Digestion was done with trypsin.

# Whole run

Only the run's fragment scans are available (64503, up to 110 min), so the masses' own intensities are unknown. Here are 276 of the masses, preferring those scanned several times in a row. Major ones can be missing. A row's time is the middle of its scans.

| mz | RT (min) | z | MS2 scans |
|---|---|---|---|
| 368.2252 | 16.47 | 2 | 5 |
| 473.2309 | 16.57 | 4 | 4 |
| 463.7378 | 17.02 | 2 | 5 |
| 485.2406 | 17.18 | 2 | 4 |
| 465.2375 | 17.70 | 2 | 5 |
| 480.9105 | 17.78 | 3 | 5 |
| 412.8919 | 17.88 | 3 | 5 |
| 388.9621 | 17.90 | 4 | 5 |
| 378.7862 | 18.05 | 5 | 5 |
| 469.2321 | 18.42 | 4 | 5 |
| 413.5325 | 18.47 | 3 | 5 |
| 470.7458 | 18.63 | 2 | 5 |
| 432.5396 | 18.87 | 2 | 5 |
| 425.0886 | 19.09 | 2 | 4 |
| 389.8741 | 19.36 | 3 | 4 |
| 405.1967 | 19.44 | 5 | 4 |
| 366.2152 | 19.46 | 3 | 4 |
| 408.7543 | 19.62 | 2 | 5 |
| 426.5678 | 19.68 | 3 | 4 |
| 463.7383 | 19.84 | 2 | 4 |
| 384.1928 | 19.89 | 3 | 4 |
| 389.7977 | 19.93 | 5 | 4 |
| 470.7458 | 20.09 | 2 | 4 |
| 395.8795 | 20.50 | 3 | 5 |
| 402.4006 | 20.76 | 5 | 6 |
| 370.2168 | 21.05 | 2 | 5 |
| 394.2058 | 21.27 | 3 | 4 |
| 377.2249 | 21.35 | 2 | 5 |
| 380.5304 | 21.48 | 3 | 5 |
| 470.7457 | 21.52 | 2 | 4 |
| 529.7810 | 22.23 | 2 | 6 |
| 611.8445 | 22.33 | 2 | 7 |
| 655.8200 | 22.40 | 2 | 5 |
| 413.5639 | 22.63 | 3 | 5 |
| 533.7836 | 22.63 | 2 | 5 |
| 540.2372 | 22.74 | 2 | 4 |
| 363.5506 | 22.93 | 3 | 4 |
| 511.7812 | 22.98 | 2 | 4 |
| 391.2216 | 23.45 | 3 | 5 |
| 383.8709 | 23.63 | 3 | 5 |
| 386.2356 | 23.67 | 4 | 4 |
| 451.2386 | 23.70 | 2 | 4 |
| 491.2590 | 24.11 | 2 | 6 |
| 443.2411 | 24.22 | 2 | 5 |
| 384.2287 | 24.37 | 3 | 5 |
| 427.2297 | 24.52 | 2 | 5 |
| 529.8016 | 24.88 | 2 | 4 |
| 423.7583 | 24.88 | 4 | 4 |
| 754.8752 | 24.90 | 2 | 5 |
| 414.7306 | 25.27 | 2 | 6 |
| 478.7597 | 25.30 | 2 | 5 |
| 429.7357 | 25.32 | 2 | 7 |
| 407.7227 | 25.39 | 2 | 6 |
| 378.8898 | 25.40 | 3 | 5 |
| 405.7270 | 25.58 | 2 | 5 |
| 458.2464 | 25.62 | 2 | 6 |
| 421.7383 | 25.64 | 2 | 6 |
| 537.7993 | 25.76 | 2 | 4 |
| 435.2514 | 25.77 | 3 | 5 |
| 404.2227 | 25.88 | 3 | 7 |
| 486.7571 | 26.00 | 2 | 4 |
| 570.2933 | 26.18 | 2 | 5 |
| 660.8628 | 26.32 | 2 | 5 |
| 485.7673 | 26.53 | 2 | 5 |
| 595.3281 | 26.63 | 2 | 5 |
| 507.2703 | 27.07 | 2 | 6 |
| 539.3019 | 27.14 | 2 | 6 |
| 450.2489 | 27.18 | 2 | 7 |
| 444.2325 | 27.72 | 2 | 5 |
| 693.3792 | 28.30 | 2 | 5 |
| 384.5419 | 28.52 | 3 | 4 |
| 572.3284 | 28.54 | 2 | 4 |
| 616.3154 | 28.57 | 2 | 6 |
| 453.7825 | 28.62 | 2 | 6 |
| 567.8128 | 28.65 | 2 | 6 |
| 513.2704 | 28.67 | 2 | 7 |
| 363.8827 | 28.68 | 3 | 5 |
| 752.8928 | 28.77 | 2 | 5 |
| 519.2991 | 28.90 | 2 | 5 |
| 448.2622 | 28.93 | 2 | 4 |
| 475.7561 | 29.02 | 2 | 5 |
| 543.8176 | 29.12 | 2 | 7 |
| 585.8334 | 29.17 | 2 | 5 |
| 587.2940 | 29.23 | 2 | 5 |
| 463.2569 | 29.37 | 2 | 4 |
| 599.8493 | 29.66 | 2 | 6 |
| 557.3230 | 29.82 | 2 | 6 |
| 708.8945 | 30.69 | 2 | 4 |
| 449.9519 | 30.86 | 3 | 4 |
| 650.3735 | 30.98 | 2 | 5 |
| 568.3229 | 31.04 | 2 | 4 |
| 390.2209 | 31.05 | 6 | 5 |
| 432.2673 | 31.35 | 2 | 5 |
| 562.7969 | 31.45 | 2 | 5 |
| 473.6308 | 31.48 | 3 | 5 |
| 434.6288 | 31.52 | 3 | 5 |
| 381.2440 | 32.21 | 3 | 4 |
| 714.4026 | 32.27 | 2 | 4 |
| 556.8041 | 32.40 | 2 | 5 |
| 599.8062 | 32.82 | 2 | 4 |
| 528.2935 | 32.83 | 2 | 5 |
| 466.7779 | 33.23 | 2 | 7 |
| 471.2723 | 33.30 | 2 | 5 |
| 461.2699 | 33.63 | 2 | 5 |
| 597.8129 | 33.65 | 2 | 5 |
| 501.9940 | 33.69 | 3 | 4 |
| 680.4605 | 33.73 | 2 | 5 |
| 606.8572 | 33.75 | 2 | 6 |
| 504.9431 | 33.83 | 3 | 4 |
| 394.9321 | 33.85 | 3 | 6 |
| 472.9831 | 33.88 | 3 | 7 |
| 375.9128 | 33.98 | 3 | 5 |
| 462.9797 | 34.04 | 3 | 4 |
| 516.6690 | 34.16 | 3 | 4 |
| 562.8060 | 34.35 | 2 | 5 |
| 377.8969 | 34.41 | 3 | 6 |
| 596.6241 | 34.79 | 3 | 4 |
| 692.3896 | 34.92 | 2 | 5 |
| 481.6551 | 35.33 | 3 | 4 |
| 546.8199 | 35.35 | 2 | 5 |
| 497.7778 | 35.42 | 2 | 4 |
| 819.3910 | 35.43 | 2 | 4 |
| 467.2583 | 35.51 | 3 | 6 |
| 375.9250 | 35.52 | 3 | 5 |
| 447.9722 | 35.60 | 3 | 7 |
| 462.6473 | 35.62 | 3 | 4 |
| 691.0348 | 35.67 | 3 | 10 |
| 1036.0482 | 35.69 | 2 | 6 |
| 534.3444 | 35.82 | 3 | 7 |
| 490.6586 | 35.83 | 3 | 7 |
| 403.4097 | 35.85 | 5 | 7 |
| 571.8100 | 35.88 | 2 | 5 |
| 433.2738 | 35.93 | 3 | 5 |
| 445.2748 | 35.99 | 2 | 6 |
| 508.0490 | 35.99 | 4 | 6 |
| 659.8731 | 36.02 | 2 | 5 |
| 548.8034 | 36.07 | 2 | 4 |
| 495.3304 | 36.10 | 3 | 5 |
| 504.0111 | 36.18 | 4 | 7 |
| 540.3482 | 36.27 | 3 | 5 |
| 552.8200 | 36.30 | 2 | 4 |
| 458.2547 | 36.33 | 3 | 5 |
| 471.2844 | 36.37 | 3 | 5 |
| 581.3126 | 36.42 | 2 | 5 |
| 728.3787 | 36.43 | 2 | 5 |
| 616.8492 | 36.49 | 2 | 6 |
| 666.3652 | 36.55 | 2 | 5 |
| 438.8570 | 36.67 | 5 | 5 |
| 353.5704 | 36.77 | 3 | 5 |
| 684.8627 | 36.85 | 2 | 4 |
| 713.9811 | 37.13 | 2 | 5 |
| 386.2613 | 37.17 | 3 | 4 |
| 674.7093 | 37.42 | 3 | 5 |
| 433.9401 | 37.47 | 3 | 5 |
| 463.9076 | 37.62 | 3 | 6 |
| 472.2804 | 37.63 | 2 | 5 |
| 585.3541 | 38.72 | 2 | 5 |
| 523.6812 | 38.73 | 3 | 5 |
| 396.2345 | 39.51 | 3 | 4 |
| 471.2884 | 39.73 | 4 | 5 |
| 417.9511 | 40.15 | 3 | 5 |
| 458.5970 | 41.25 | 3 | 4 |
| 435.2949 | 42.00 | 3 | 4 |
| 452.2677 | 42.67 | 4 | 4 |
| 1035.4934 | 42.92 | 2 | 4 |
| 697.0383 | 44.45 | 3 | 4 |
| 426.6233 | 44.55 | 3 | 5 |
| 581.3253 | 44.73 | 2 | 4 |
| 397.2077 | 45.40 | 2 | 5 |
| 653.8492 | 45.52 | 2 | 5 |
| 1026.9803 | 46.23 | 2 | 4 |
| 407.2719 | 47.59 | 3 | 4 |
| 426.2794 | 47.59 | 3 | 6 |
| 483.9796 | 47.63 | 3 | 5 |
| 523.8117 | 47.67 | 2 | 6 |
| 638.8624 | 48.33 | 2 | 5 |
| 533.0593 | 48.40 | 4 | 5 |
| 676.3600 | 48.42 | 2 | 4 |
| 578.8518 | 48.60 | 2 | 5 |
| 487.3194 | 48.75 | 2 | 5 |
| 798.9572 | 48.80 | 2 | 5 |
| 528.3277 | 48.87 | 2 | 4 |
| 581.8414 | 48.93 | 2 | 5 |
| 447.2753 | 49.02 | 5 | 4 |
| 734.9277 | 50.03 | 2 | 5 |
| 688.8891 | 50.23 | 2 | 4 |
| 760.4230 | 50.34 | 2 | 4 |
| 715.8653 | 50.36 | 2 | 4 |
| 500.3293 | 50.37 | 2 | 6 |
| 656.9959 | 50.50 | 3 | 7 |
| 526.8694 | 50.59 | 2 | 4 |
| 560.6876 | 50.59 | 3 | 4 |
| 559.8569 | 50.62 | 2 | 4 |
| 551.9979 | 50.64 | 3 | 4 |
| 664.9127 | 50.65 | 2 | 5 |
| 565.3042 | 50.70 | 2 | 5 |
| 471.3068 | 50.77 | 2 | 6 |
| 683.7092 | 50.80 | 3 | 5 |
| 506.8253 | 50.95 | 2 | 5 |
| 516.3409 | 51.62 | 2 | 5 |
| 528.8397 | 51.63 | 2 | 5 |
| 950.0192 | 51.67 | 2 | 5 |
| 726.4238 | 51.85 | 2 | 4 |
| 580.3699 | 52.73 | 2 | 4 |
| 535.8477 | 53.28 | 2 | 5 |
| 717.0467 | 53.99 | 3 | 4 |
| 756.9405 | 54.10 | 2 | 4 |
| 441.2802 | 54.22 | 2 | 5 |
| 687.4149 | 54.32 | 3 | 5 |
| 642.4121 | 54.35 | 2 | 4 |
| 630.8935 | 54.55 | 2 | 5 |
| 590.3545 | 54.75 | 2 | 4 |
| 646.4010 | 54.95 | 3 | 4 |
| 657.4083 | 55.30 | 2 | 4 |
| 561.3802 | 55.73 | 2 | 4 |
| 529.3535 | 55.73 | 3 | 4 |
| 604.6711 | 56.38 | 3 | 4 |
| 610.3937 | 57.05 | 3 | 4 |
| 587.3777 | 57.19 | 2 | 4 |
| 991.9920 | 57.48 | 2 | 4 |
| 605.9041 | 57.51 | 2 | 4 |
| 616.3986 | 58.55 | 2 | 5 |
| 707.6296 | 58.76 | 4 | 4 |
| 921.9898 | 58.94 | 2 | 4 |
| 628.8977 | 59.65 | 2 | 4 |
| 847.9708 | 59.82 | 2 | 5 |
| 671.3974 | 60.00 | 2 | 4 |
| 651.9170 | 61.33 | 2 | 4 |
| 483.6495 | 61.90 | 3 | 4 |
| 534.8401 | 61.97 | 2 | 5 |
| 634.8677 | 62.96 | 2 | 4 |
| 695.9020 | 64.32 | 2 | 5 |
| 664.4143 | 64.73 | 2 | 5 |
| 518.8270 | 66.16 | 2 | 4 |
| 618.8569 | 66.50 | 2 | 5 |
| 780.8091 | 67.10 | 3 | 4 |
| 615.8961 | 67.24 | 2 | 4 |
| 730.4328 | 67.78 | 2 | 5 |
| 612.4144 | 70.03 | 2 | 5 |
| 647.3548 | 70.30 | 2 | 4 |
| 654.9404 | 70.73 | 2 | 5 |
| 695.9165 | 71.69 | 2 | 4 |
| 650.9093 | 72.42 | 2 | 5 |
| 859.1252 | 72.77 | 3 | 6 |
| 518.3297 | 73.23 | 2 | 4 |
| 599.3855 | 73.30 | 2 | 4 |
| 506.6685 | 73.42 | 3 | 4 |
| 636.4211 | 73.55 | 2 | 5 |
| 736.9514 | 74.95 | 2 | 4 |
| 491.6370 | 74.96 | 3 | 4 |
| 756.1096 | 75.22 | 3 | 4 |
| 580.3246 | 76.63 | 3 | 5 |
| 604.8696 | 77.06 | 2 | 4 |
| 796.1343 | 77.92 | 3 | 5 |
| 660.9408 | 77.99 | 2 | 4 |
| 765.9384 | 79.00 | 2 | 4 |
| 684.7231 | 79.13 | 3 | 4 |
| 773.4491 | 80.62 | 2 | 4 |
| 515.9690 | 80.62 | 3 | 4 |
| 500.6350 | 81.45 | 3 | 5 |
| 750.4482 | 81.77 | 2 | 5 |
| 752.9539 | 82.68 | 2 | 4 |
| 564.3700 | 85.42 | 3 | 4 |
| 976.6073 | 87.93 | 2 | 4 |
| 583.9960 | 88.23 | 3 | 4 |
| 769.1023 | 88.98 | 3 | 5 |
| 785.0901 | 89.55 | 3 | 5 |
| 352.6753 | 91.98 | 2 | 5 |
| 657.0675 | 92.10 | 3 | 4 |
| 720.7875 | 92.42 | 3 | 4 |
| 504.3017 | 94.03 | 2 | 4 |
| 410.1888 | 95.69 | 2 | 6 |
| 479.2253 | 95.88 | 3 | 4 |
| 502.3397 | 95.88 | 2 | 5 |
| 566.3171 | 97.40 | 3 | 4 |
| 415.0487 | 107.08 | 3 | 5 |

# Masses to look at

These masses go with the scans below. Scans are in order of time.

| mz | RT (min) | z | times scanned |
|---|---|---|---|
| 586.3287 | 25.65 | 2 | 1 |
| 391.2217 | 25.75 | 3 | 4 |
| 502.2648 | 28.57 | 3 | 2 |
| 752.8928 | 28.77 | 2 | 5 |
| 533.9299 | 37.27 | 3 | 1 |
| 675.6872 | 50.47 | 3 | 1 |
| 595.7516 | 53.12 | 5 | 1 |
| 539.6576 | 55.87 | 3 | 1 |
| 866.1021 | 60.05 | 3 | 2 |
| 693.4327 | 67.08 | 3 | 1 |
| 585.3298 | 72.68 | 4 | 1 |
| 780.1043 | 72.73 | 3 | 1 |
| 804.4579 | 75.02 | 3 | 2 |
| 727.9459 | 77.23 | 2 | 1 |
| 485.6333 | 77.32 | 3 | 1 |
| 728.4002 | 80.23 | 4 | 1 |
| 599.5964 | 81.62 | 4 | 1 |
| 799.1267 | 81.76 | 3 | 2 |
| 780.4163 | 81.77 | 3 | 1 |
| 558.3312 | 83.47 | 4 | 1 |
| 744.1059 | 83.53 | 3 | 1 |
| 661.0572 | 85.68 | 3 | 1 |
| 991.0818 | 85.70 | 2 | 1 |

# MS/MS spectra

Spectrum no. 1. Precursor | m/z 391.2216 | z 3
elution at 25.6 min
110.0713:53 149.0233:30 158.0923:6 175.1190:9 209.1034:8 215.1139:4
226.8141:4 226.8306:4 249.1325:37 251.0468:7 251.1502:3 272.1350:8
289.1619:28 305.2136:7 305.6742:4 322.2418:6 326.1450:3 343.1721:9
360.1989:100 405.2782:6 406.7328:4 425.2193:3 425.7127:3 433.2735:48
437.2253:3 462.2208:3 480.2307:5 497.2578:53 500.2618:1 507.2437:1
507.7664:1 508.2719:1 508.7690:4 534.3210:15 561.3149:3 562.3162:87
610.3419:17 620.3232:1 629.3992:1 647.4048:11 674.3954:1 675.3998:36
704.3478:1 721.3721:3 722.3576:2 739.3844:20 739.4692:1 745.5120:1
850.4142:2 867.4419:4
What it could be:
1) (+304.21)-QELHAGGR (confidence 99%)
Fragment ions: 110.0713 is imm. H | 158.0923 is y1-NH3 | 175.1190 is y1 | 209.1034 is int. HA | 215.1139 is y2-NH3 | 249.1325 is y5++ | 251.1502 is int. LH | 272.1350 is y3-NH3 | 289.1619 is y3 | 305.2136 is cleaved tag | 305.6742 is y6++ | 343.1721 is y4-NH3 | 360.1989 is y4 | 405.2782 is a1 | 406.7328 is b4++ | 433.2735 is b1 | 480.2307 is y5-NH3 | 497.2578 is y5 | 534.3210 is a2 | 562.3162 is b2 | 610.3419 is y6 | 647.4048 is a3 | 675.3998 is b3 | 721.3721 is y7-H2O | 722.3576 is y7-NH3 | 739.3844 is y7

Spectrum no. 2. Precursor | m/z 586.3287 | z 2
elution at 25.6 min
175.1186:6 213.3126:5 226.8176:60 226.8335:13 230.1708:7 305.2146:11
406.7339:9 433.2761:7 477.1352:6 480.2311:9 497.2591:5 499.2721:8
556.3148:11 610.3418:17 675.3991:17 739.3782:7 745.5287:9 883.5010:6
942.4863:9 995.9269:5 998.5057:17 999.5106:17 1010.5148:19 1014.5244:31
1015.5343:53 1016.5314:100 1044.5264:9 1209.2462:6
Same neutral mass as scan 1, in a different charge state and at about the same time. Recurring here: that scan's b1, b3, b4++, y1, y5, y6 and y7.
What it could be:
1) (+304.21)-QELHAGGR (confidence 99%)
Fragment ions: 175.1186 is y1 | 305.2146 is cleaved tag | 406.7339 is b4++ | 433.2761 is b1 | 480.2311 is y5-NH3 | 497.2591 is y5 | 499.2721 is b7++ | 610.3418 is y6 | 675.3991 is b3 | 739.3782 is y7 | 883.5010 is b5

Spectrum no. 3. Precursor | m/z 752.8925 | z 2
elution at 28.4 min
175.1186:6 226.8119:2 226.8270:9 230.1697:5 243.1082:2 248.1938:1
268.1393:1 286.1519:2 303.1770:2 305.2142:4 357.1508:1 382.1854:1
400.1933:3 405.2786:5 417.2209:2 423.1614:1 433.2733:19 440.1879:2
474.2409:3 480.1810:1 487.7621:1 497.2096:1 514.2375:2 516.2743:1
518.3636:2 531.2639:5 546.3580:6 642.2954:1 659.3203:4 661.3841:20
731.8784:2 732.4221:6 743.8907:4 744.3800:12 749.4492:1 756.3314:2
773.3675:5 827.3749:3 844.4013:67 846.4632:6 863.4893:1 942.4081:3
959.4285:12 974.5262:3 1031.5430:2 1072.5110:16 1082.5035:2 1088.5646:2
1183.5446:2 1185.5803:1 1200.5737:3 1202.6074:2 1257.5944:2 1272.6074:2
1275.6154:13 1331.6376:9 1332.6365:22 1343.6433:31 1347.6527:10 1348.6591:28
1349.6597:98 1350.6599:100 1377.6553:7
What it could be:
1) (+304.21)-QIDANQGGNQR (confidence 99%)
Fragment ions: 175.1186 is y1 | 243.1082 is int. QGG | 286.1519 is y2-NH3 | 303.1770 is y2 | 305.2142 is cleaved tag | 357.1508 is int. NQGG | 400.1933 is y3-NH3 | 405.2786 is a1 | 417.2209 is y3 | 433.2733 is b1 | 474.2409 is y4 | 514.2375 is y5-NH3 | 518.3636 is a2 | 531.2639 is y5 | 546.3580 is b2 | 642.2954 is y6-NH3 | 659.3203 is y6 | 661.3841 is b3 | 732.4221 is b4 | 743.8907 is p-H2O++ | 744.3800 is p-NH3++ | 756.3314 is y7-NH3 | 773.3675 is y7 | 827.3749 is y8-NH3 | 844.4013 is y8 | 846.4632 is b5 | 942.4081 is y9-NH3 | 959.4285 is y9 | 974.5262 is b6 | 1031.5430 is b7 | 1072.5110 is y10 | 1088.5646 is b8 | 1185.5803 is b9-NH3 | 1202.6074 is b9

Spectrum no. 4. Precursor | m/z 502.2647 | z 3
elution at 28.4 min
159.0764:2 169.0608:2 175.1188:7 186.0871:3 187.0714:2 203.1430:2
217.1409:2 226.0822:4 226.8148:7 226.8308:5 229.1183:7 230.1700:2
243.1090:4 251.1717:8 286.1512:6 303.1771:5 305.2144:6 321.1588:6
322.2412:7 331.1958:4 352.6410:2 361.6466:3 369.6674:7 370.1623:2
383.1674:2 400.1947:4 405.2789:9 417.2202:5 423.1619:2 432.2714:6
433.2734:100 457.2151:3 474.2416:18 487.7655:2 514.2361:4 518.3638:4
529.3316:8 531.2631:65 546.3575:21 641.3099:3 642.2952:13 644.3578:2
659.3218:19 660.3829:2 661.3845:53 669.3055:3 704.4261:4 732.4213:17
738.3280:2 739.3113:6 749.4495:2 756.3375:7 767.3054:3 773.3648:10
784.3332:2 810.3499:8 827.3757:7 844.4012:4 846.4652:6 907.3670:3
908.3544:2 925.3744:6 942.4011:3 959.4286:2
The same neutral mass as scan 3, at another charge and at about the same time. Recurring here: scan 3's y2, y3, y4, y5, y6, y7, y8 and y9.
What it could be:
1) (+304.21)-QIDANQGGNQR (confidence 99%)
Fragment ions: 159.0764 is int. DA-CO | 175.1188 is y1 | 186.0871 is int. AN | 187.0714 is int. DA | 229.1183 is int. ID | 243.1090 is int. NQ | 286.1512 is y2-NH3 | 303.1771 is y2 | 305.2144 is cleaved tag | 400.1947 is y3-NH3 | 405.2789 is a1 | 417.2202 is y3 | 433.2734 is b1 | 457.2151 is y4-NH3 | 474.2416 is y4 | 514.2361 is y5-NH3 | 518.3638 is a2 | 529.3316 is b2-NH3 | 531.2631 is y5 | 546.3575 is b2 | 642.2952 is y6-NH3 | 644.3578 is b3-NH3 | 659.3218 is y6 | 661.3845 is b3 | 704.4261 is a4 | 732.4213 is b4 | 756.3375 is y7-NH3 | 773.3648 is y7 | 827.3757 is y8-NH3 | 844.4012 is y8 | 846.4652 is b5 | 942.4011 is y9-NH3 | 959.4286 is y9

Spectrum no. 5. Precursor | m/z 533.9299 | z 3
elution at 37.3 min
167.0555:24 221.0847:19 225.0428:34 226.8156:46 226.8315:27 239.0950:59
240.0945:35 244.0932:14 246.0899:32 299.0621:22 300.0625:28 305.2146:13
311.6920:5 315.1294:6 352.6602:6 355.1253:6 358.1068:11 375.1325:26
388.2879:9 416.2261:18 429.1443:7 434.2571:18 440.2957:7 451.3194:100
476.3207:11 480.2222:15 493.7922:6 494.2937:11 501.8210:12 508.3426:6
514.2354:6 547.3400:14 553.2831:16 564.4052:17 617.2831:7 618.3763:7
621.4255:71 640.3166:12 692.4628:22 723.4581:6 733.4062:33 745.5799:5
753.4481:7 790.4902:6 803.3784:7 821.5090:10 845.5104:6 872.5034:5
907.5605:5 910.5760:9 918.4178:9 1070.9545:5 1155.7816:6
What it could be:
1) (+304.21)-EIADYSHGM(+15.99)TR (confidence 90%)
Fragment ions: 305.2146 is cleaved tag | 352.6602 is y6++ | 416.2261 is y4-CH4SO | 434.2571 is b1 | 480.2222 is y4 | 547.3400 is b2 | 553.2831 is y5-CH4SO | 617.2831 is y5 | 618.3763 is b3 | 640.3166 is y6-CH4SO | 733.4062 is b4 | 803.3784 is y7-CH4SO

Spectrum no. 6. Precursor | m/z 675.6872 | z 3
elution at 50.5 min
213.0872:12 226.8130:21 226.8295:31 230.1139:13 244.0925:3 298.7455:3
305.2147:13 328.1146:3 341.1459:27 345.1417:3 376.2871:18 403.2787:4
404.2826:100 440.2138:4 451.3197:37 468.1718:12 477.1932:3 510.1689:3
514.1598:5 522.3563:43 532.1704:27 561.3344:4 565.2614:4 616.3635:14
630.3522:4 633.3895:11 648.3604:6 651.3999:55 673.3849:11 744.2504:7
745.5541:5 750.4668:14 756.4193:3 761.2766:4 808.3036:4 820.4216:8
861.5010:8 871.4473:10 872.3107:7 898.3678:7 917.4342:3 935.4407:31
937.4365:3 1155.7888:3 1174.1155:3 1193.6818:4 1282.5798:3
What it could be:
1) (+304.21)-VPN(+0.98)GM(+15.99)DPDQVEAK(+304.21) (confidence 98%)
Fragment ions: 213.0872 is int. PN(+0.98) | 244.0925 is int. DQ | 305.2147 is cleaved tag | 328.1146 is int. DPD | 341.1459 is int. PDQ | 376.2871 is a1 | 404.2826 is b1 | 440.2138 is int. PDQV | 451.3197 is y1 | 522.3563 is y2 | 532.1704 is int. PN(+0.98)GM(+15.99)D | 616.3635 is b3 | 633.3895 is y3-H2O | 651.3999 is y3 | 673.3849 is b4 | 750.4668 is y4 | 756.4193 is b5-CH4SO | 820.4216 is b5 | 861.5010 is y5-NH3 | 871.4473 is b6-CH4SO | 917.4342 is b6-H2O | 935.4407 is b6

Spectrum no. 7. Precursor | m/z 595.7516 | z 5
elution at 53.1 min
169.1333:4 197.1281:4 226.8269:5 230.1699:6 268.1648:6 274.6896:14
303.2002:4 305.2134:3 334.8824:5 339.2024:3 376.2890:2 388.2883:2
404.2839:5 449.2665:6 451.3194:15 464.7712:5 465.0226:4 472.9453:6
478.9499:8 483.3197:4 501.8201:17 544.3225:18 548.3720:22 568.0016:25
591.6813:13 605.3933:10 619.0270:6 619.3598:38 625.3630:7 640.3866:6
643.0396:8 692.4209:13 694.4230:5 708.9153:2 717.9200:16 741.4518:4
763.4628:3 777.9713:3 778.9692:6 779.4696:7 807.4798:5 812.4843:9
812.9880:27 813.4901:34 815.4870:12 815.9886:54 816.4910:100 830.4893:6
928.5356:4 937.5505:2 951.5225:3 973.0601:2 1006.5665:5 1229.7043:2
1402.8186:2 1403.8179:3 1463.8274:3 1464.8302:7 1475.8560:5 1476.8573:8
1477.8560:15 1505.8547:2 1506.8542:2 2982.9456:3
What it could be:
1) (+304.21)-GHAK(+304.21)PYTAPVAATAPVAASGPK(+304.21) (confidence 99%)
Fragment ions: 169.1333 is int. PV-CO | 197.1281 is int. PV | 268.1648 is int. APV | 274.6896 is y2++ | 303.2002 is y3++ | 305.2134 is cleaved tag | 334.8824 is b4+++ | 339.2024 is int. APVA | 451.3194 is y1 | 478.9499 is b8+++ | 501.8201 is b4++ | 544.3225 is b10+++ | 548.3720 is y2 | 568.0016 is b11+++ | 591.6813 is b12+++ | 605.3933 is y3 | 625.3630 is b13+++ | 692.4209 is y4 | 708.9153 is b8-H2O++ | 717.9200 is b8++ | 763.4628 is y5 | 816.4910 is y6-H2O | 928.5356 is b13-H2O++ | 973.0601 is b14++

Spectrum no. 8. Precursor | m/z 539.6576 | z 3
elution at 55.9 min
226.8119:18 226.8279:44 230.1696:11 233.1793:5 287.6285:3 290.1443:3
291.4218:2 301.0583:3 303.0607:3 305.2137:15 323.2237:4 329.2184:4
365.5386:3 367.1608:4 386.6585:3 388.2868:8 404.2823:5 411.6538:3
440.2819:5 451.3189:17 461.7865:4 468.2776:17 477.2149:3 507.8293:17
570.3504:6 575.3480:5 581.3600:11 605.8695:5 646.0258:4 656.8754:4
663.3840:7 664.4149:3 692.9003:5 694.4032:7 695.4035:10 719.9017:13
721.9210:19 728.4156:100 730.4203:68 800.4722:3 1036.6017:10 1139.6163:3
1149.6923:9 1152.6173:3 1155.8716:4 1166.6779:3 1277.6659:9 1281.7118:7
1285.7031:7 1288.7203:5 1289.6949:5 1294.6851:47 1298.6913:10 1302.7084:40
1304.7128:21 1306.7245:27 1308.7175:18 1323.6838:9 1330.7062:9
What it could be:
1) (+304.21)-YLNSLK(+304.21)DR (confidence 90%)
Fragment ions: 290.1443 is y2 | 305.2137 is cleaved tag | 440.2819 is a1 | 461.7865 is y5++ | 468.2776 is b1 | 575.3480 is y7++ | 581.3600 is b2 | 664.4149 is b6++ | 695.4035 is b3 | 721.9210 is b7++ | 1036.6017 is y6 | 1149.6923 is y7

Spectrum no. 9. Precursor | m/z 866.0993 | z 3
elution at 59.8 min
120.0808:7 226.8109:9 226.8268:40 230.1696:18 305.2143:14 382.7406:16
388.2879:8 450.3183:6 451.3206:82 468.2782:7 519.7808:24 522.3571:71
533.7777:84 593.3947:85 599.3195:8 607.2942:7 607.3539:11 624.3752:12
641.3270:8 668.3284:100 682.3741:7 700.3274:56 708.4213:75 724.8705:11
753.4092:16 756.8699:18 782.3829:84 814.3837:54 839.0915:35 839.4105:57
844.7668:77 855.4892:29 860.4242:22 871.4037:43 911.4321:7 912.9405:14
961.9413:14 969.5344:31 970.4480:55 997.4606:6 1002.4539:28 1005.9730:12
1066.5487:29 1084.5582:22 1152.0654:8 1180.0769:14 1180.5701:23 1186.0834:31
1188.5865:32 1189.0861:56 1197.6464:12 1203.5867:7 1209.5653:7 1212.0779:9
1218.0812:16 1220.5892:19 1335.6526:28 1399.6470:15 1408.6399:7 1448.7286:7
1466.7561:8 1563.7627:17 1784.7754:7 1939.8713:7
What it could be:
1) (+304.21)-YRPETDM(+15.99)ADLDNFDAAK(+304.21) (confidence 99%)
Fragment ions: 120.0808 is imm. F | 305.2143 is cleaved tag | 451.3206 is y1 | 468.2782 is b1 | 522.3571 is y2 | 533.7777 is b6++ | 593.3947 is y3 | 599.3195 is y8++ | 607.2942 is b7++ | 607.3539 is b2-NH3 | 624.3752 is b2 | 700.3274 is b9++ | 708.4213 is y4 | 756.8699 is b10++ | 814.3837 is b11++ | 844.7668 is p-CH4SO+++ | 855.4892 is y5 | 860.4242 is p-NH3+++ | 871.4037 is b12++ | 969.5344 is y6 | 1002.4539 is b14++ | 1066.5487 is b6 | 1084.5582 is y7 | 1197.6464 is y8 | 1335.6526 is b9-CH4SO | 1399.6470 is b9 | 1448.7286 is b10-CH4SO | 1563.7627 is b11-CH4SO

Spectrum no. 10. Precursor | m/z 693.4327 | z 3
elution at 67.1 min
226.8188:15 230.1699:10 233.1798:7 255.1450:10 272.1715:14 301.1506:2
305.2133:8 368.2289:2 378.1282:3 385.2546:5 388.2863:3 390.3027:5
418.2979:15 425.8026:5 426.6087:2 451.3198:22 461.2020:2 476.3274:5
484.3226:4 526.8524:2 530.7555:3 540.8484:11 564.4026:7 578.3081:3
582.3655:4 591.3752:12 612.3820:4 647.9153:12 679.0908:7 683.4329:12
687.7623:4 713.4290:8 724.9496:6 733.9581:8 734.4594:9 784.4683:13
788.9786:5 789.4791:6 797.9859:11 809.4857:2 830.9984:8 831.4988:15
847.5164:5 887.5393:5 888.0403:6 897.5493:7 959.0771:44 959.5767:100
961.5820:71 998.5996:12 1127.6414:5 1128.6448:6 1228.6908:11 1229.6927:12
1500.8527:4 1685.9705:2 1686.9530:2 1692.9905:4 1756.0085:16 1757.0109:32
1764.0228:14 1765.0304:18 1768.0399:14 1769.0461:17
What it could be:
1) (+304.21)-LK(+304.21)TETIATQVIPR (confidence 99%)
Fragment ions: 255.1450 is y2-NH3 | 272.1715 is y2 | 301.1506 is int. ATQ | 305.2133 is cleaved tag | 368.2289 is y3-NH3 | 385.2546 is y3 | 390.3027 is a1 | 418.2979 is b1 | 425.8026 is b2++ | 476.3274 is b3++ | 484.3226 is y4 | 540.8484 is b4++ | 582.3655 is b5-H2O++ | 591.3752 is b5++ | 612.3820 is y5 | 647.9153 is b6++ | 683.4329 is b7++ | 687.7623 is p-NH3+++ | 713.4290 is y6 | 724.9496 is b8-H2O++ | 733.9581 is b8++ | 734.4594 is b8++ 13C | 784.4683 is y7 | 788.9786 is b9-H2O++ | 789.4791 is b9-NH3++ | 797.9859 is b9++ | 830.9984 is y12++ | 831.4988 is y12++ 13C | 847.5164 is b10++ | 897.5493 is y8 | 998.5996 is y9 | 1127.6414 is y10 | 1128.6448 is y10 13C | 1228.6908 is y11 | 1229.6927 is y11 13C

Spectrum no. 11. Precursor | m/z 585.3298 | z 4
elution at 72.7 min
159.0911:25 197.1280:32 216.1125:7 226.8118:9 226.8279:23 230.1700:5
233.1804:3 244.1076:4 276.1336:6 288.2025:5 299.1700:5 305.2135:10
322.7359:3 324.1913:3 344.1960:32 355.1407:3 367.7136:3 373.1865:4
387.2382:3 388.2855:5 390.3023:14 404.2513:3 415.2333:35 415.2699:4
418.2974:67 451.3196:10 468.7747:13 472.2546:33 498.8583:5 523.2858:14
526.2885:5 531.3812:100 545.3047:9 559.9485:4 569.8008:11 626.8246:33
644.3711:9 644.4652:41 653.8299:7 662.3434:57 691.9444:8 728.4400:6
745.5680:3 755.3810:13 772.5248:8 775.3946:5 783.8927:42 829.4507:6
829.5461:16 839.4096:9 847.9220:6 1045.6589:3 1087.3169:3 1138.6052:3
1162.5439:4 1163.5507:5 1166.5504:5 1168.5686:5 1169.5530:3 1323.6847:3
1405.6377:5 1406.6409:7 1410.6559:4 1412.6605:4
What it could be:
1) (+304.21)-IILQGWANSDEEAK(+304.21)R (confidence 99%)
Fragment ions: 159.0911 is imm. W | 216.1125 is int. GW-CO | 244.1076 is int. GW | 299.1700 is int. LQG | 305.2135 is cleaved tag | 390.3023 is a1 | 404.2513 is y4++ | 418.2974 is b1 | 468.7747 is y5++ | 526.2885 is y6++ | 531.3812 is b2 | 569.8008 is y7++ | 626.8246 is y8++ | 644.4652 is b3 | 653.8299 is y9-NH3++ | 662.3434 is y9++ | 755.3810 is y10++ | 772.5248 is b4 | 783.8927 is y11++ | 829.5461 is b5 | 839.4096 is y12-NH3++ | 847.9220 is y12++ | 1138.6052 is y7 | 1323.6847 is y9

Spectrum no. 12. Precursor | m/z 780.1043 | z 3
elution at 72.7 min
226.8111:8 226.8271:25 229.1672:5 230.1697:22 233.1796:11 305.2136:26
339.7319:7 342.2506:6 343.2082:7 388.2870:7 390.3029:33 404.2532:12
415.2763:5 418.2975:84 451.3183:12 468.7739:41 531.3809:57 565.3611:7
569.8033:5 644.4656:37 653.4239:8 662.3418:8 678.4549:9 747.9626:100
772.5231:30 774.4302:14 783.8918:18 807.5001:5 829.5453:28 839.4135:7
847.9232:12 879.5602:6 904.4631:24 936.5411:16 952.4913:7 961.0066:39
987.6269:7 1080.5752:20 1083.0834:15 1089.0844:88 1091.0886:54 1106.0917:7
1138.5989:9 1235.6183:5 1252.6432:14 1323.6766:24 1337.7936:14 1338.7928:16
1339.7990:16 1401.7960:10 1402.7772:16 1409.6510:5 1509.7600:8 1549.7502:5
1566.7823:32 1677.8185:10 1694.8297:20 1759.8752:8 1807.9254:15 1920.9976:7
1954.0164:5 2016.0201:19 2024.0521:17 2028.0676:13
Same neutral mass as scan 11, at another charge and at about the same time. Recurring here: that scan's y4++, y5++, y7, y7++, y9, y9++, y11++ and y12++.
What it could be:
1) (+304.21)-IILQGWANSDEEAK(+304.21)R (confidence 99%)
Fragment ions: 305.2136 is cleaved tag | 339.7319 is y3++ | 390.3029 is a1 | 404.2532 is y4++ | 418.2975 is b1 | 468.7739 is y5++ | 531.3809 is b2 | 569.8033 is y7++ | 644.4656 is b3 | 662.3418 is y9++ | 678.4549 is y3 | 772.5231 is b4 | 774.4302 is p-NH3+++ | 783.8918 is y11++ | 807.5001 is y4 | 829.5453 is b5 | 839.4135 is y12-NH3++ | 847.9232 is y12++ | 904.4631 is y13++ | 936.5411 is y5 | 952.4913 is y14-NH3++ | 961.0066 is y14++ | 1138.5989 is y7 | 1235.6183 is y8-NH3 | 1252.6432 is y8 | 1323.6766 is y9 | 1509.7600 is y10 | 1549.7502 is y11-NH3 | 1566.7823 is y11 | 1677.8185 is y12-NH3 | 1694.8297 is y12 | 1807.9254 is y13 | 1920.9976 is y14

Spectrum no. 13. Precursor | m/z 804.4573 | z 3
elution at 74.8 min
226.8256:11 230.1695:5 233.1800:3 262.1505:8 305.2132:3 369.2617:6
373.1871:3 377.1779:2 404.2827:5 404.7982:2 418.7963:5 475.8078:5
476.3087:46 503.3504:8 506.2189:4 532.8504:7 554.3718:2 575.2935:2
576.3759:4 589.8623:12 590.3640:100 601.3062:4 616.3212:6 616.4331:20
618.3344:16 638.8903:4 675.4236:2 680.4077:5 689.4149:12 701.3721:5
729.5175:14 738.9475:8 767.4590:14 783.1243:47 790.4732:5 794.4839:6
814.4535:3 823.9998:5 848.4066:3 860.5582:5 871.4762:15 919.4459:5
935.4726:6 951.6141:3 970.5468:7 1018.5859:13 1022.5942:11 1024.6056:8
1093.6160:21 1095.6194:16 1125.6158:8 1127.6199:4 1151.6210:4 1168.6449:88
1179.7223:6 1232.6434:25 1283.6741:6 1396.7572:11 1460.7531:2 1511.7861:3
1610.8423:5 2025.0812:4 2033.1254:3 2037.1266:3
What it could be:
1) (+304.21)-K(+304.21)VDIDPTVGLM(+15.99)PFQAR (confidence 99%)
Fragment ions: 305.2132 is cleaved tag | 369.2617 is b1++ | 373.1871 is int. PFQ | 418.7963 is b2++ | 476.3087 is b3++ | 532.8504 is b4++ | 590.3640 is b5++ | 601.3062 is y5-NH3 | 618.3344 is y5 | 638.8903 is b6++ | 680.4077 is b7-H2O++ | 689.4149 is b7++ | 701.3721 is y6-CH4SO | 738.9475 is b8++ | 767.4590 is b9++ | 783.1243 is p-CH4SO+++ | 814.4535 is y7-CH4SO | 823.9998 is b10++ | 871.4762 is y8-CH4SO | 935.4726 is y8 | 951.6141 is b3 | 970.5468 is y9-CH4SO | 1168.6449 is y11-CH4SO | 1179.7223 is b5 | 1232.6434 is y11 | 1283.6741 is y12-CH4SO | 1396.7572 is y13-CH4SO | 1460.7531 is y13 | 1511.7861 is y14-CH4SO | 1610.8423 is y15-CH4SO
Probable co-eluting peptide: (+304.21)-VVLIMGTGSNNTAQTIEDSR [z=3] - 262.1505 is y2 | 377.1779 is y3 | 503.3504 is b2 | 506.2189 is y4 | 616.4331 is b3 | 729.5175 is b4 | 848.4066 is y7 | 860.5582 is b5 | 919.4459 is y8

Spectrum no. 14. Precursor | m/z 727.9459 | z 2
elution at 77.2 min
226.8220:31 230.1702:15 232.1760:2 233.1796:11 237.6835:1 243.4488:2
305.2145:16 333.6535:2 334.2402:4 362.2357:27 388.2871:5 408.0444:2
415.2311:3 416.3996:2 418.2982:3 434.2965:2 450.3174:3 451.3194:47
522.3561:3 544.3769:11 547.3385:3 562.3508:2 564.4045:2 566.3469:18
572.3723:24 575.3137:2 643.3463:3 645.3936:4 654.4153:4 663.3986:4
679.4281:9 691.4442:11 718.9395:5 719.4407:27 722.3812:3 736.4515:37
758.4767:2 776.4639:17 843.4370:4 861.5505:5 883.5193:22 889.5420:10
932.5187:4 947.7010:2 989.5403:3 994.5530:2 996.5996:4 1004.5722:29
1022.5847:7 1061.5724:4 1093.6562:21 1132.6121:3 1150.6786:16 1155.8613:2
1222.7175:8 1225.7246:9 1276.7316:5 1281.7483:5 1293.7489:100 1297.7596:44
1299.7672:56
What it could be:
1) (+304.21)-GPLFGLDK(+304.21) (confidence 99%)
Fragment ions: 305.2145 is cleaved tag | 334.2402 is a1 | 362.2357 is b1 | 415.2311 is int. PLFG | 434.2965 is y1-NH3 | 451.3194 is y1 | 544.3769 is a3 | 566.3469 is y2 | 572.3723 is b3 | 643.3463 is int. PLFGLD | 679.4281 is y3 | 691.4442 is a4 | 718.9395 is p-H2O++ | 719.4407 is b4 | 736.4515 is y4 | 776.4639 is b5 | 861.5505 is a6 | 883.5193 is y5 | 889.5420 is b6 | 996.5996 is y6 | 1004.5722 is b7 | 1093.6562 is y7

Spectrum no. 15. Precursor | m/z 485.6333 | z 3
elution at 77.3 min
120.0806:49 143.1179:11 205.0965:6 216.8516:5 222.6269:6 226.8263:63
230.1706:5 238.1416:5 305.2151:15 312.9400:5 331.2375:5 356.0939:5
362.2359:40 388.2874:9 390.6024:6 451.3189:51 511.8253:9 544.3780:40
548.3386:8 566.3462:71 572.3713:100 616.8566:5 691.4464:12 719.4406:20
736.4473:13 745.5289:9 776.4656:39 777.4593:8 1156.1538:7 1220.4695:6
The same neutral mass as scan 14, in a different charge state and at about the same time. Shared peaks include that scan's b1, b3, b4, b5, y1, y2 and y4.
What it could be:
1) (+304.21)-GPLFGLDK(+304.21) (confidence 99%)
Fragment ions: 120.0806 is imm. F | 205.0965 is int. FG | 305.2151 is cleaved tag | 362.2359 is b1 | 451.3189 is y1 | 544.3780 is a3 | 548.3386 is y2-H2O | 566.3462 is y2 | 572.3713 is b3 | 691.4464 is a4 | 719.4406 is b4 | 736.4473 is y4 | 776.4656 is b5

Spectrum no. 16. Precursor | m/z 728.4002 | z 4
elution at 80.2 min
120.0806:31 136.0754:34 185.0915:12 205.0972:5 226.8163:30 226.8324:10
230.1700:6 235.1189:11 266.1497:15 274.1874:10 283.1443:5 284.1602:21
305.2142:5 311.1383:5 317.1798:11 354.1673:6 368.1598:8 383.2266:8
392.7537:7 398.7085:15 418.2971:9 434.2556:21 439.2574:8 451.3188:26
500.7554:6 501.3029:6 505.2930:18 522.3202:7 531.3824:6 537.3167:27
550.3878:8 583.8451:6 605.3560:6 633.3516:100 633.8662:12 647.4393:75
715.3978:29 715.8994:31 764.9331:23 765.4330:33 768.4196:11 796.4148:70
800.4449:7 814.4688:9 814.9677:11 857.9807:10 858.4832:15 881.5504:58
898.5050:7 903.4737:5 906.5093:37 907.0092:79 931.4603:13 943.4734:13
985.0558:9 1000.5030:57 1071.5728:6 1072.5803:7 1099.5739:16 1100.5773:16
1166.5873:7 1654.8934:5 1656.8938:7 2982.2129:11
What it could be:
1) (+304.21)-EAQYFGVPSVVYTFHPHPVK(+304.21) (confidence 99%)
Fragment ions: 120.0806 is imm. F | 136.0754 is imm. Y | 185.0915 is int. PS | 205.0972 is int. FG | 235.1189 is int. HP | 266.1497 is int. VPS-H2O | 283.1443 is int. YF-CO | 284.1602 is int. VPS | 305.2142 is cleaved tag | 311.1383 is int. YF | 368.1598 is int. YFG | 383.2266 is int. VPSV | 392.7537 is y4++ | 434.2556 is b1 | 451.3188 is y1 | 505.2930 is b2 | 550.3878 is y2 | 605.3560 is a3 | 633.3516 is b3 | 633.8662 is y8++ | 647.4393 is y3 | 715.3978 is y9++ | 715.8994 is y9++ 13C | 764.9331 is y10++ | 765.4330 is y10++ 13C | 768.4196 is a4 | 796.4148 is b4 | 814.4688 is y11++ | 814.9677 is y11++ 13C | 857.9807 is y12++ | 858.4832 is y12++ 13C | 881.5504 is y5 | 906.5093 is y13++ | 907.0092 is y13++ 13C | 1000.5030 is b6 | 1071.5728 is a7 | 1072.5803 is a7 13C | 1099.5739 is b7 | 1100.5773 is b7 13C

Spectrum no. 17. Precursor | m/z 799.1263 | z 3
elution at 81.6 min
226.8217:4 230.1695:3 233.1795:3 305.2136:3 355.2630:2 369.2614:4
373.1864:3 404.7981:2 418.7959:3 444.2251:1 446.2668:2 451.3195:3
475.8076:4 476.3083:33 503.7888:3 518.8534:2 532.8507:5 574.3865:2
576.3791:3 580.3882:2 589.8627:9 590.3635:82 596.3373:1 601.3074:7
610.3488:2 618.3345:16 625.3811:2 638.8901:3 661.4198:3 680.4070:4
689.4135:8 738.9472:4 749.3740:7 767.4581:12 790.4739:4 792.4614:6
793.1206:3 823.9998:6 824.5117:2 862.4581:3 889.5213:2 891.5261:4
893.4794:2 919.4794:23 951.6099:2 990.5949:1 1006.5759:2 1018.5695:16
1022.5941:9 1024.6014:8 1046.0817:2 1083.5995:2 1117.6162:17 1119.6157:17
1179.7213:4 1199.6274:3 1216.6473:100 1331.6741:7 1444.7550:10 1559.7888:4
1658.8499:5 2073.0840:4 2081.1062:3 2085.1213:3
Against scan 13, this peptide measures about 15.99 Da lighter. Shared peaks include that scan's b5, b5++, b6++, b7++, b8++, b9++, b10++ and y5. Shifted by that mass: that scan's y8 to 919.4794, y11 to 1216.6473, y13 to 1444.7550.
What it could be:
1) (+304.21)-K(+304.21)VDIDPTVGLMPFQAR (confidence 99%)
Fragment ions: 305.2136 is cleaved tag | 369.2614 is b1++ | 373.1864 is int. PFQ | 418.7959 is b2++ | 444.2251 is int. PFQA | 476.3083 is b3++ | 532.8507 is b4++ | 590.3635 is b5++ | 601.3074 is y5-NH3 | 618.3345 is y5 | 638.8901 is b6++ | 680.4070 is b7-H2O++ | 689.4135 is b7++ | 738.9472 is b8++ | 749.3740 is y6 | 767.4581 is b9++ | 793.1206 is p-H2O+++ | 823.9998 is b10++ | 862.4581 is y7 | 889.5213 is b11++ | 919.4794 is y8 | 951.6099 is b3 | 1179.7213 is b5 | 1199.6274 is y11-NH3 | 1216.6473 is y11 | 1331.6741 is y12 | 1444.7550 is y13 | 1559.7888 is y14 | 1658.8499 is y15

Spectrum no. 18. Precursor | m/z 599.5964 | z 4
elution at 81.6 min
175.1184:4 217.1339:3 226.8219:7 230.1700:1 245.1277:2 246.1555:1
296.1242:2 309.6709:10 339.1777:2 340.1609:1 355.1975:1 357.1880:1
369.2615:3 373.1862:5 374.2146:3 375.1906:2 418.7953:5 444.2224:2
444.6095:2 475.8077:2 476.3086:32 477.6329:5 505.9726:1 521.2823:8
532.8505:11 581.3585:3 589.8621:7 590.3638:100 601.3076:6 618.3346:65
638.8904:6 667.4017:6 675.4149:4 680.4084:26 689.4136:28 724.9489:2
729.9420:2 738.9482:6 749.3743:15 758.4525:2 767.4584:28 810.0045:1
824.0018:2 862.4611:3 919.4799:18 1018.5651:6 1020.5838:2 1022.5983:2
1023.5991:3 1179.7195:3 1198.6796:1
Same neutral mass as scan 17, in a different charge state and at about the same time. The peaks in common include that scan's b7++, b8++, b9++, b10++, y5, y6, y7 and y8.
What it could be:
1) (+304.21)-K(+304.21)VDIDPTVGLMPFQAR (confidence 99%)
Fragment ions: 175.1184 is y1 | 217.1339 is int. PF-CO | 245.1277 is int. PF | 246.1555 is y2 | 309.6709 is y5++ | 355.1975 is int. PTVG | 357.1880 is y3-NH3 | 369.2615 is b1++ | 373.1862 is int. PFQ | 374.2146 is y3 | 375.1906 is y6++ | 418.7953 is b2++ | 444.2224 is int. PFQA | 476.3086 is b3++ | 521.2823 is y4 | 532.8505 is b4++ | 581.3585 is b5-H2O++ | 590.3638 is b5++ | 601.3076 is y5-NH3 | 618.3346 is y5 | 638.8904 is b6++ | 680.4084 is b7-H2O++ | 689.4136 is b7++ | 729.9420 is b8-H2O++ | 738.9482 is b8++ | 749.3743 is y6 | 758.4525 is b9-H2O++ | 767.4584 is b9++ | 824.0018 is b10++ | 862.4611 is y7 | 919.4799 is y8 | 1179.7195 is b5

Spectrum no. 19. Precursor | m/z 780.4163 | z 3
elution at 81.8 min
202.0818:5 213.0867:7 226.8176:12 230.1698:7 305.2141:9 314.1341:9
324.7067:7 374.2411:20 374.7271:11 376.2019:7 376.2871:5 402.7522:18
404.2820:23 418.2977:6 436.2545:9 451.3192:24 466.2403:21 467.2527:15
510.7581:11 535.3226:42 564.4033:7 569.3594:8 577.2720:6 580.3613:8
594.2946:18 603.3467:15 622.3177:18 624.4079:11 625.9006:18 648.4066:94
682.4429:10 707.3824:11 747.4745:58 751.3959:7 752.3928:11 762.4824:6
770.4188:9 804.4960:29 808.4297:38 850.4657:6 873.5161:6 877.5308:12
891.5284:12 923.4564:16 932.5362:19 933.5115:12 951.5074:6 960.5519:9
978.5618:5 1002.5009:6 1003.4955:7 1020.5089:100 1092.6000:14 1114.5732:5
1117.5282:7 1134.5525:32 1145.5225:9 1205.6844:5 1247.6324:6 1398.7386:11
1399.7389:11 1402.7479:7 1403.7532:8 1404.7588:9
What it could be:
1) (+304.21)-VMLVGSSNLNPDTLQGSFR (confidence 99%)
Fragment ions: 202.0818 is int. SN | 213.0867 is int. PD | 305.2141 is cleaved tag | 314.1341 is int. PDT | 376.2871 is a1 | 404.2820 is b1 | 466.2403 is y4 | 510.7581 is y9++ | 535.3226 is b2 | 577.2720 is y5-NH3 | 594.2946 is y5 | 648.4066 is b3 | 707.3824 is y6 | 747.4745 is b4 | 804.4960 is b5 | 808.4297 is y7 | 873.5161 is b6-H2O | 891.5284 is b6 | 923.4564 is y8 | 960.5519 is b7-H2O | 978.5618 is b7 | 1002.5009 is y9-H2O | 1020.5089 is y9 | 1092.6000 is b8 | 1117.5282 is y10-NH3 | 1134.5525 is y10 | 1205.6844 is b9 | 1247.6324 is y11

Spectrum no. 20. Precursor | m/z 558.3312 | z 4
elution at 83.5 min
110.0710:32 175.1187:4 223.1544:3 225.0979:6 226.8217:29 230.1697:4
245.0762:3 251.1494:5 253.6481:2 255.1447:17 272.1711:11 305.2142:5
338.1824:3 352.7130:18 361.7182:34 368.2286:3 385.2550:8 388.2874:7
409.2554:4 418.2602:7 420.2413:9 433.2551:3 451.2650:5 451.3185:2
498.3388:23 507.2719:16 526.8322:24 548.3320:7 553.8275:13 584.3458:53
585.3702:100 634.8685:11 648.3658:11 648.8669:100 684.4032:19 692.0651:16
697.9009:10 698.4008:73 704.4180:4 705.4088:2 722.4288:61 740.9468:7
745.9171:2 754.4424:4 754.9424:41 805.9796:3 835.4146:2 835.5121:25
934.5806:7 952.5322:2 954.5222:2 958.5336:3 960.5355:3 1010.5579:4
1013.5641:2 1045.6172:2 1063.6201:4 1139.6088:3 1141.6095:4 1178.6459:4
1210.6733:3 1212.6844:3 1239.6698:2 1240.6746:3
What it could be:
1) (+304.21)-DSLK(+304.21)DEVLHSLLPR (confidence 99%)
Fragment ions: 110.0710 is imm. H | 175.1187 is y1 | 223.1544 is int. LH-CO | 225.0979 is int. HS | 245.0762 is int. DE | 251.1494 is int. LH | 255.1447 is y2-NH3 | 272.1711 is y2 | 305.2142 is cleaved tag | 338.1824 is int. LHS | 352.7130 is y6-H2O++ | 361.7182 is y6++ | 368.2286 is y3-NH3 | 385.2550 is y3 | 409.2554 is y7-H2O++ | 418.2602 is y7++ | 420.2413 is b1 | 451.2650 is int. LHSL | 498.3388 is y4 | 507.2719 is b2 | 526.8322 is b4++ | 548.3320 is int. K(+304.21)D | 553.8275 is p-H2O++++ | 584.3458 is b5++ | 585.3702 is y5 | 648.8669 is b6++ | 698.4008 is b7++ | 704.4180 is y6-H2O | 705.4088 is y6-NH3 | 722.4288 is y6 | 754.9424 is b8++ | 805.9796 is y11++ | 835.5121 is y7 | 934.5806 is y8 | 1045.6172 is y9-H2O | 1063.6201 is y9 | 1178.6459 is y10

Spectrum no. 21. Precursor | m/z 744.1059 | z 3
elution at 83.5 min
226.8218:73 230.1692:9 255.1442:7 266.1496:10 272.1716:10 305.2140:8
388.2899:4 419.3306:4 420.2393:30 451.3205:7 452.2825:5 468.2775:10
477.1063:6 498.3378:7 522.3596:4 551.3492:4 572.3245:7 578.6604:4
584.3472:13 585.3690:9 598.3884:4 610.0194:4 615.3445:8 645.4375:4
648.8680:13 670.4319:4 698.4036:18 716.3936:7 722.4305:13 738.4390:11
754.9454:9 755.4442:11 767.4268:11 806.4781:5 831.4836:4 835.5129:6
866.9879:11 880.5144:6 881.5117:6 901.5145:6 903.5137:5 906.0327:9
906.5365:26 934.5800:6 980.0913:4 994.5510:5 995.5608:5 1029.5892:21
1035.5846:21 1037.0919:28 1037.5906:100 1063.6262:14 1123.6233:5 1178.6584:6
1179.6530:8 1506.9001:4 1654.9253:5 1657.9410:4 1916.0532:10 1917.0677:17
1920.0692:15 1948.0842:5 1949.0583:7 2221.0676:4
The same neutral mass as scan 20, in a different charge state and at about the same time. The peaks in common include scan 20's y2, y4, y5, y6, y7, y8, y9 and y10.
What it could be:
1) (+304.21)-DSLK(+304.21)DEVLHSLLPR (confidence 99%)
Fragment ions: 255.1442 is y2-NH3 | 272.1716 is y2 | 305.2140 is cleaved tag | 420.2393 is b1 | 498.3378 is y4 | 584.3472 is b5++ | 585.3690 is y5 | 648.8680 is b6++ | 698.4036 is b7++ | 722.4305 is y6 | 738.4390 is p-NH3+++ | 754.9454 is b8++ | 755.4442 is b8++ 13C | 835.5129 is y7 | 866.9879 is b10++ | 906.0327 is y13++ | 934.5800 is y8 | 1063.6262 is y9 | 1178.6584 is y10 | 1179.6530 is y10 13C

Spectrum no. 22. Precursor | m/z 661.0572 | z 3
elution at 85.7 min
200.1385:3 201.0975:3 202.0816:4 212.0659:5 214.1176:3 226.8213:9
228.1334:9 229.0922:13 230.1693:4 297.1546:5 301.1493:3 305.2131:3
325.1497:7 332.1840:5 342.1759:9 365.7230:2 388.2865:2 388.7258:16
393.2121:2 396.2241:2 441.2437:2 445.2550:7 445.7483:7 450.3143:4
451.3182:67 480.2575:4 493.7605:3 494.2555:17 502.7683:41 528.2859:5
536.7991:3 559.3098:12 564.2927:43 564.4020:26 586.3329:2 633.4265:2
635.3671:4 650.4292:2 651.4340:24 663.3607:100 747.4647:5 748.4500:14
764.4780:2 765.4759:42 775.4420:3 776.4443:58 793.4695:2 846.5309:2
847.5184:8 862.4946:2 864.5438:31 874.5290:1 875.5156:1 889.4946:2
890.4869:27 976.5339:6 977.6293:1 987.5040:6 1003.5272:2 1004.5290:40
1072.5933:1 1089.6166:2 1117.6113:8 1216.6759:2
What it could be:
1) (+304.21)-SGDVLNNIVNSIK(+304.21) (confidence 99%)
Fragment ions: 200.1385 is int. LN-CO | 201.0975 is int. NN-CO | 202.0816 is int. NS | 214.1176 is int. VN | 228.1334 is int. LN | 229.0922 is int. NN | 301.1493 is int. VNS | 305.2131 is cleaved tag | 342.1759 is int. LNN | 441.2437 is int. VLNN | 451.3182 is y1 | 564.2927 is b3 | 564.4020 is y2 | 633.4265 is y3-H2O | 635.3671 is a4 | 651.4340 is y3 | 663.3607 is b4 | 747.4647 is y4-H2O | 748.4500 is y4-NH3 | 765.4759 is y4 | 776.4443 is b5 | 846.5309 is y5-H2O | 847.5184 is y5-NH3 | 862.4946 is a6 | 864.5438 is y5 | 890.4869 is b6 | 976.5339 is a7 | 977.6293 is y6 | 987.5040 is b7-NH3 | 1004.5290 is b7 | 1089.6166 is a8 | 1117.6113 is b8 | 1216.6759 is b9

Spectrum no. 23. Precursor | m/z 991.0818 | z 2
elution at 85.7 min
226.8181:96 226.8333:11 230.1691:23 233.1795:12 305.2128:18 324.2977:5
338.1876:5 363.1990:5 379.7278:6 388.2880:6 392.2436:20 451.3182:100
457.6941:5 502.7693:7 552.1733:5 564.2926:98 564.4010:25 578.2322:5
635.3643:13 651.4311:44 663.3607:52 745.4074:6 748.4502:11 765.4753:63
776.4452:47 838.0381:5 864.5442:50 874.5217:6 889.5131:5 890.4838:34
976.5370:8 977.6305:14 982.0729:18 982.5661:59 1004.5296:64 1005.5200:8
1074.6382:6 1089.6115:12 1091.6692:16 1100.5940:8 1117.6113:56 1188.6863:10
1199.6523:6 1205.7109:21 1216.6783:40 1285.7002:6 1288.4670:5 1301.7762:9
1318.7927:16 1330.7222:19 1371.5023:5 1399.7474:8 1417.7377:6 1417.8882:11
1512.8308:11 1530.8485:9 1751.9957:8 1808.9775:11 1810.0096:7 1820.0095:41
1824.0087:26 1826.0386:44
Same neutral mass as scan 22, in a different charge state and at about the same time. Shared peaks include scan 22's b8, b9, y1, y2, y3, y4, y5 and y6.
What it could be:
1) (+304.21)-SGDVLNNIVNSIK(+304.21) (confidence 99%)
Fragment ions: 305.2128 is cleaved tag | 392.2436 is b1 | 451.3182 is y1 | 564.2926 is b3 | 564.4010 is y2 | 635.3643 is a4 | 651.4311 is y3 | 663.3607 is b4 | 748.4502 is y4-NH3 | 765.4753 is y4 | 776.4452 is b5 | 864.5442 is y5 | 890.4838 is b6 | 976.5370 is a7 | 977.6305 is y6 | 982.0729 is p-H2O++ | 982.5661 is p-NH3++ | 1004.5296 is b7 | 1074.6382 is y7-NH3 | 1089.6115 is a8 | 1091.6692 is y7 | 1100.5940 is b8-NH3 | 1117.6113 is b8 | 1188.6863 is y8-NH3 | 1199.6523 is b9-NH3 | 1205.7109 is y8 | 1216.6783 is b9 | 1301.7762 is y9-NH3 | 1318.7927 is y9 | 1330.7222 is b10 | 1399.7474 is b11-H2O | 1512.8308 is b12-H2O | 1530.8485 is b12

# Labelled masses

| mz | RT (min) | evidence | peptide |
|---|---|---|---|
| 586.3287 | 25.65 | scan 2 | (+304.21)-QELHAGGR |
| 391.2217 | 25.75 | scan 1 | (+304.21)-QELHAGGR |
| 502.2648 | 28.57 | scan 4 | (+304.21)-QIDANQGGNQR |
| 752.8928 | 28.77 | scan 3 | (+304.21)-QIDANQGGNQR |
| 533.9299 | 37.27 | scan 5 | (+304.21)-EIADYSHGM(+15.99)TR |
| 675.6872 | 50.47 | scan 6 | (+304.21)-VPN(+0.98)GM(+15.99)DPDQVEAK(+304.21) |
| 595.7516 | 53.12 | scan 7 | (+304.21)-GHAK(+304.21)PYTAPVAATAPVAASGPK(+304.21) |
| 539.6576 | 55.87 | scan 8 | (+304.21)-YLNSLK(+304.21)DR |
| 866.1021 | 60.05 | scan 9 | (+304.21)-YRPETDM(+15.99)ADLDNFDAAK(+304.21) |
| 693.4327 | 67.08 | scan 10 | (+304.21)-LK(+304.21)TETIATQVIPR |
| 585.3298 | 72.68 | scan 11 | (+304.21)-IILQGWANSDEEAK(+304.21)R |
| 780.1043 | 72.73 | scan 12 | (+304.21)-IILQGWANSDEEAK(+304.21)R |
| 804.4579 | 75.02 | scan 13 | (+304.21)-K(+304.21)VDIDPTVGLM(+15.99)PFQAR |
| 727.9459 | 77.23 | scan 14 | (+304.21)-GPLFGLDK(+304.21) |
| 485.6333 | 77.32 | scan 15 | (+304.21)-GPLFGLDK(+304.21) |
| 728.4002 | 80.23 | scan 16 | (+304.21)-EAQYFGVPSVVYTFHPHPVK(+304.21) |
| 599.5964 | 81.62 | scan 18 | (+304.21)-K(+304.21)VDIDPTVGLMPFQAR |
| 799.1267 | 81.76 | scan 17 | (+304.21)-K(+304.21)VDIDPTVGLMPFQAR |
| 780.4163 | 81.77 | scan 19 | (+304.21)-VMLVGSSNLNPDTLQGSFR |
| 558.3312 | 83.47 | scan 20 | (+304.21)-DSLK(+304.21)DEVLHSLLPR |
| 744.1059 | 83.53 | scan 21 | (+304.21)-DSLK(+304.21)DEVLHSLLPR |
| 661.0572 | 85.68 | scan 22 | (+304.21)-SGDVLNNIVNSIK(+304.21) |
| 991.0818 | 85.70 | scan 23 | (+304.21)-SGDVLNNIVNSIK(+304.21) |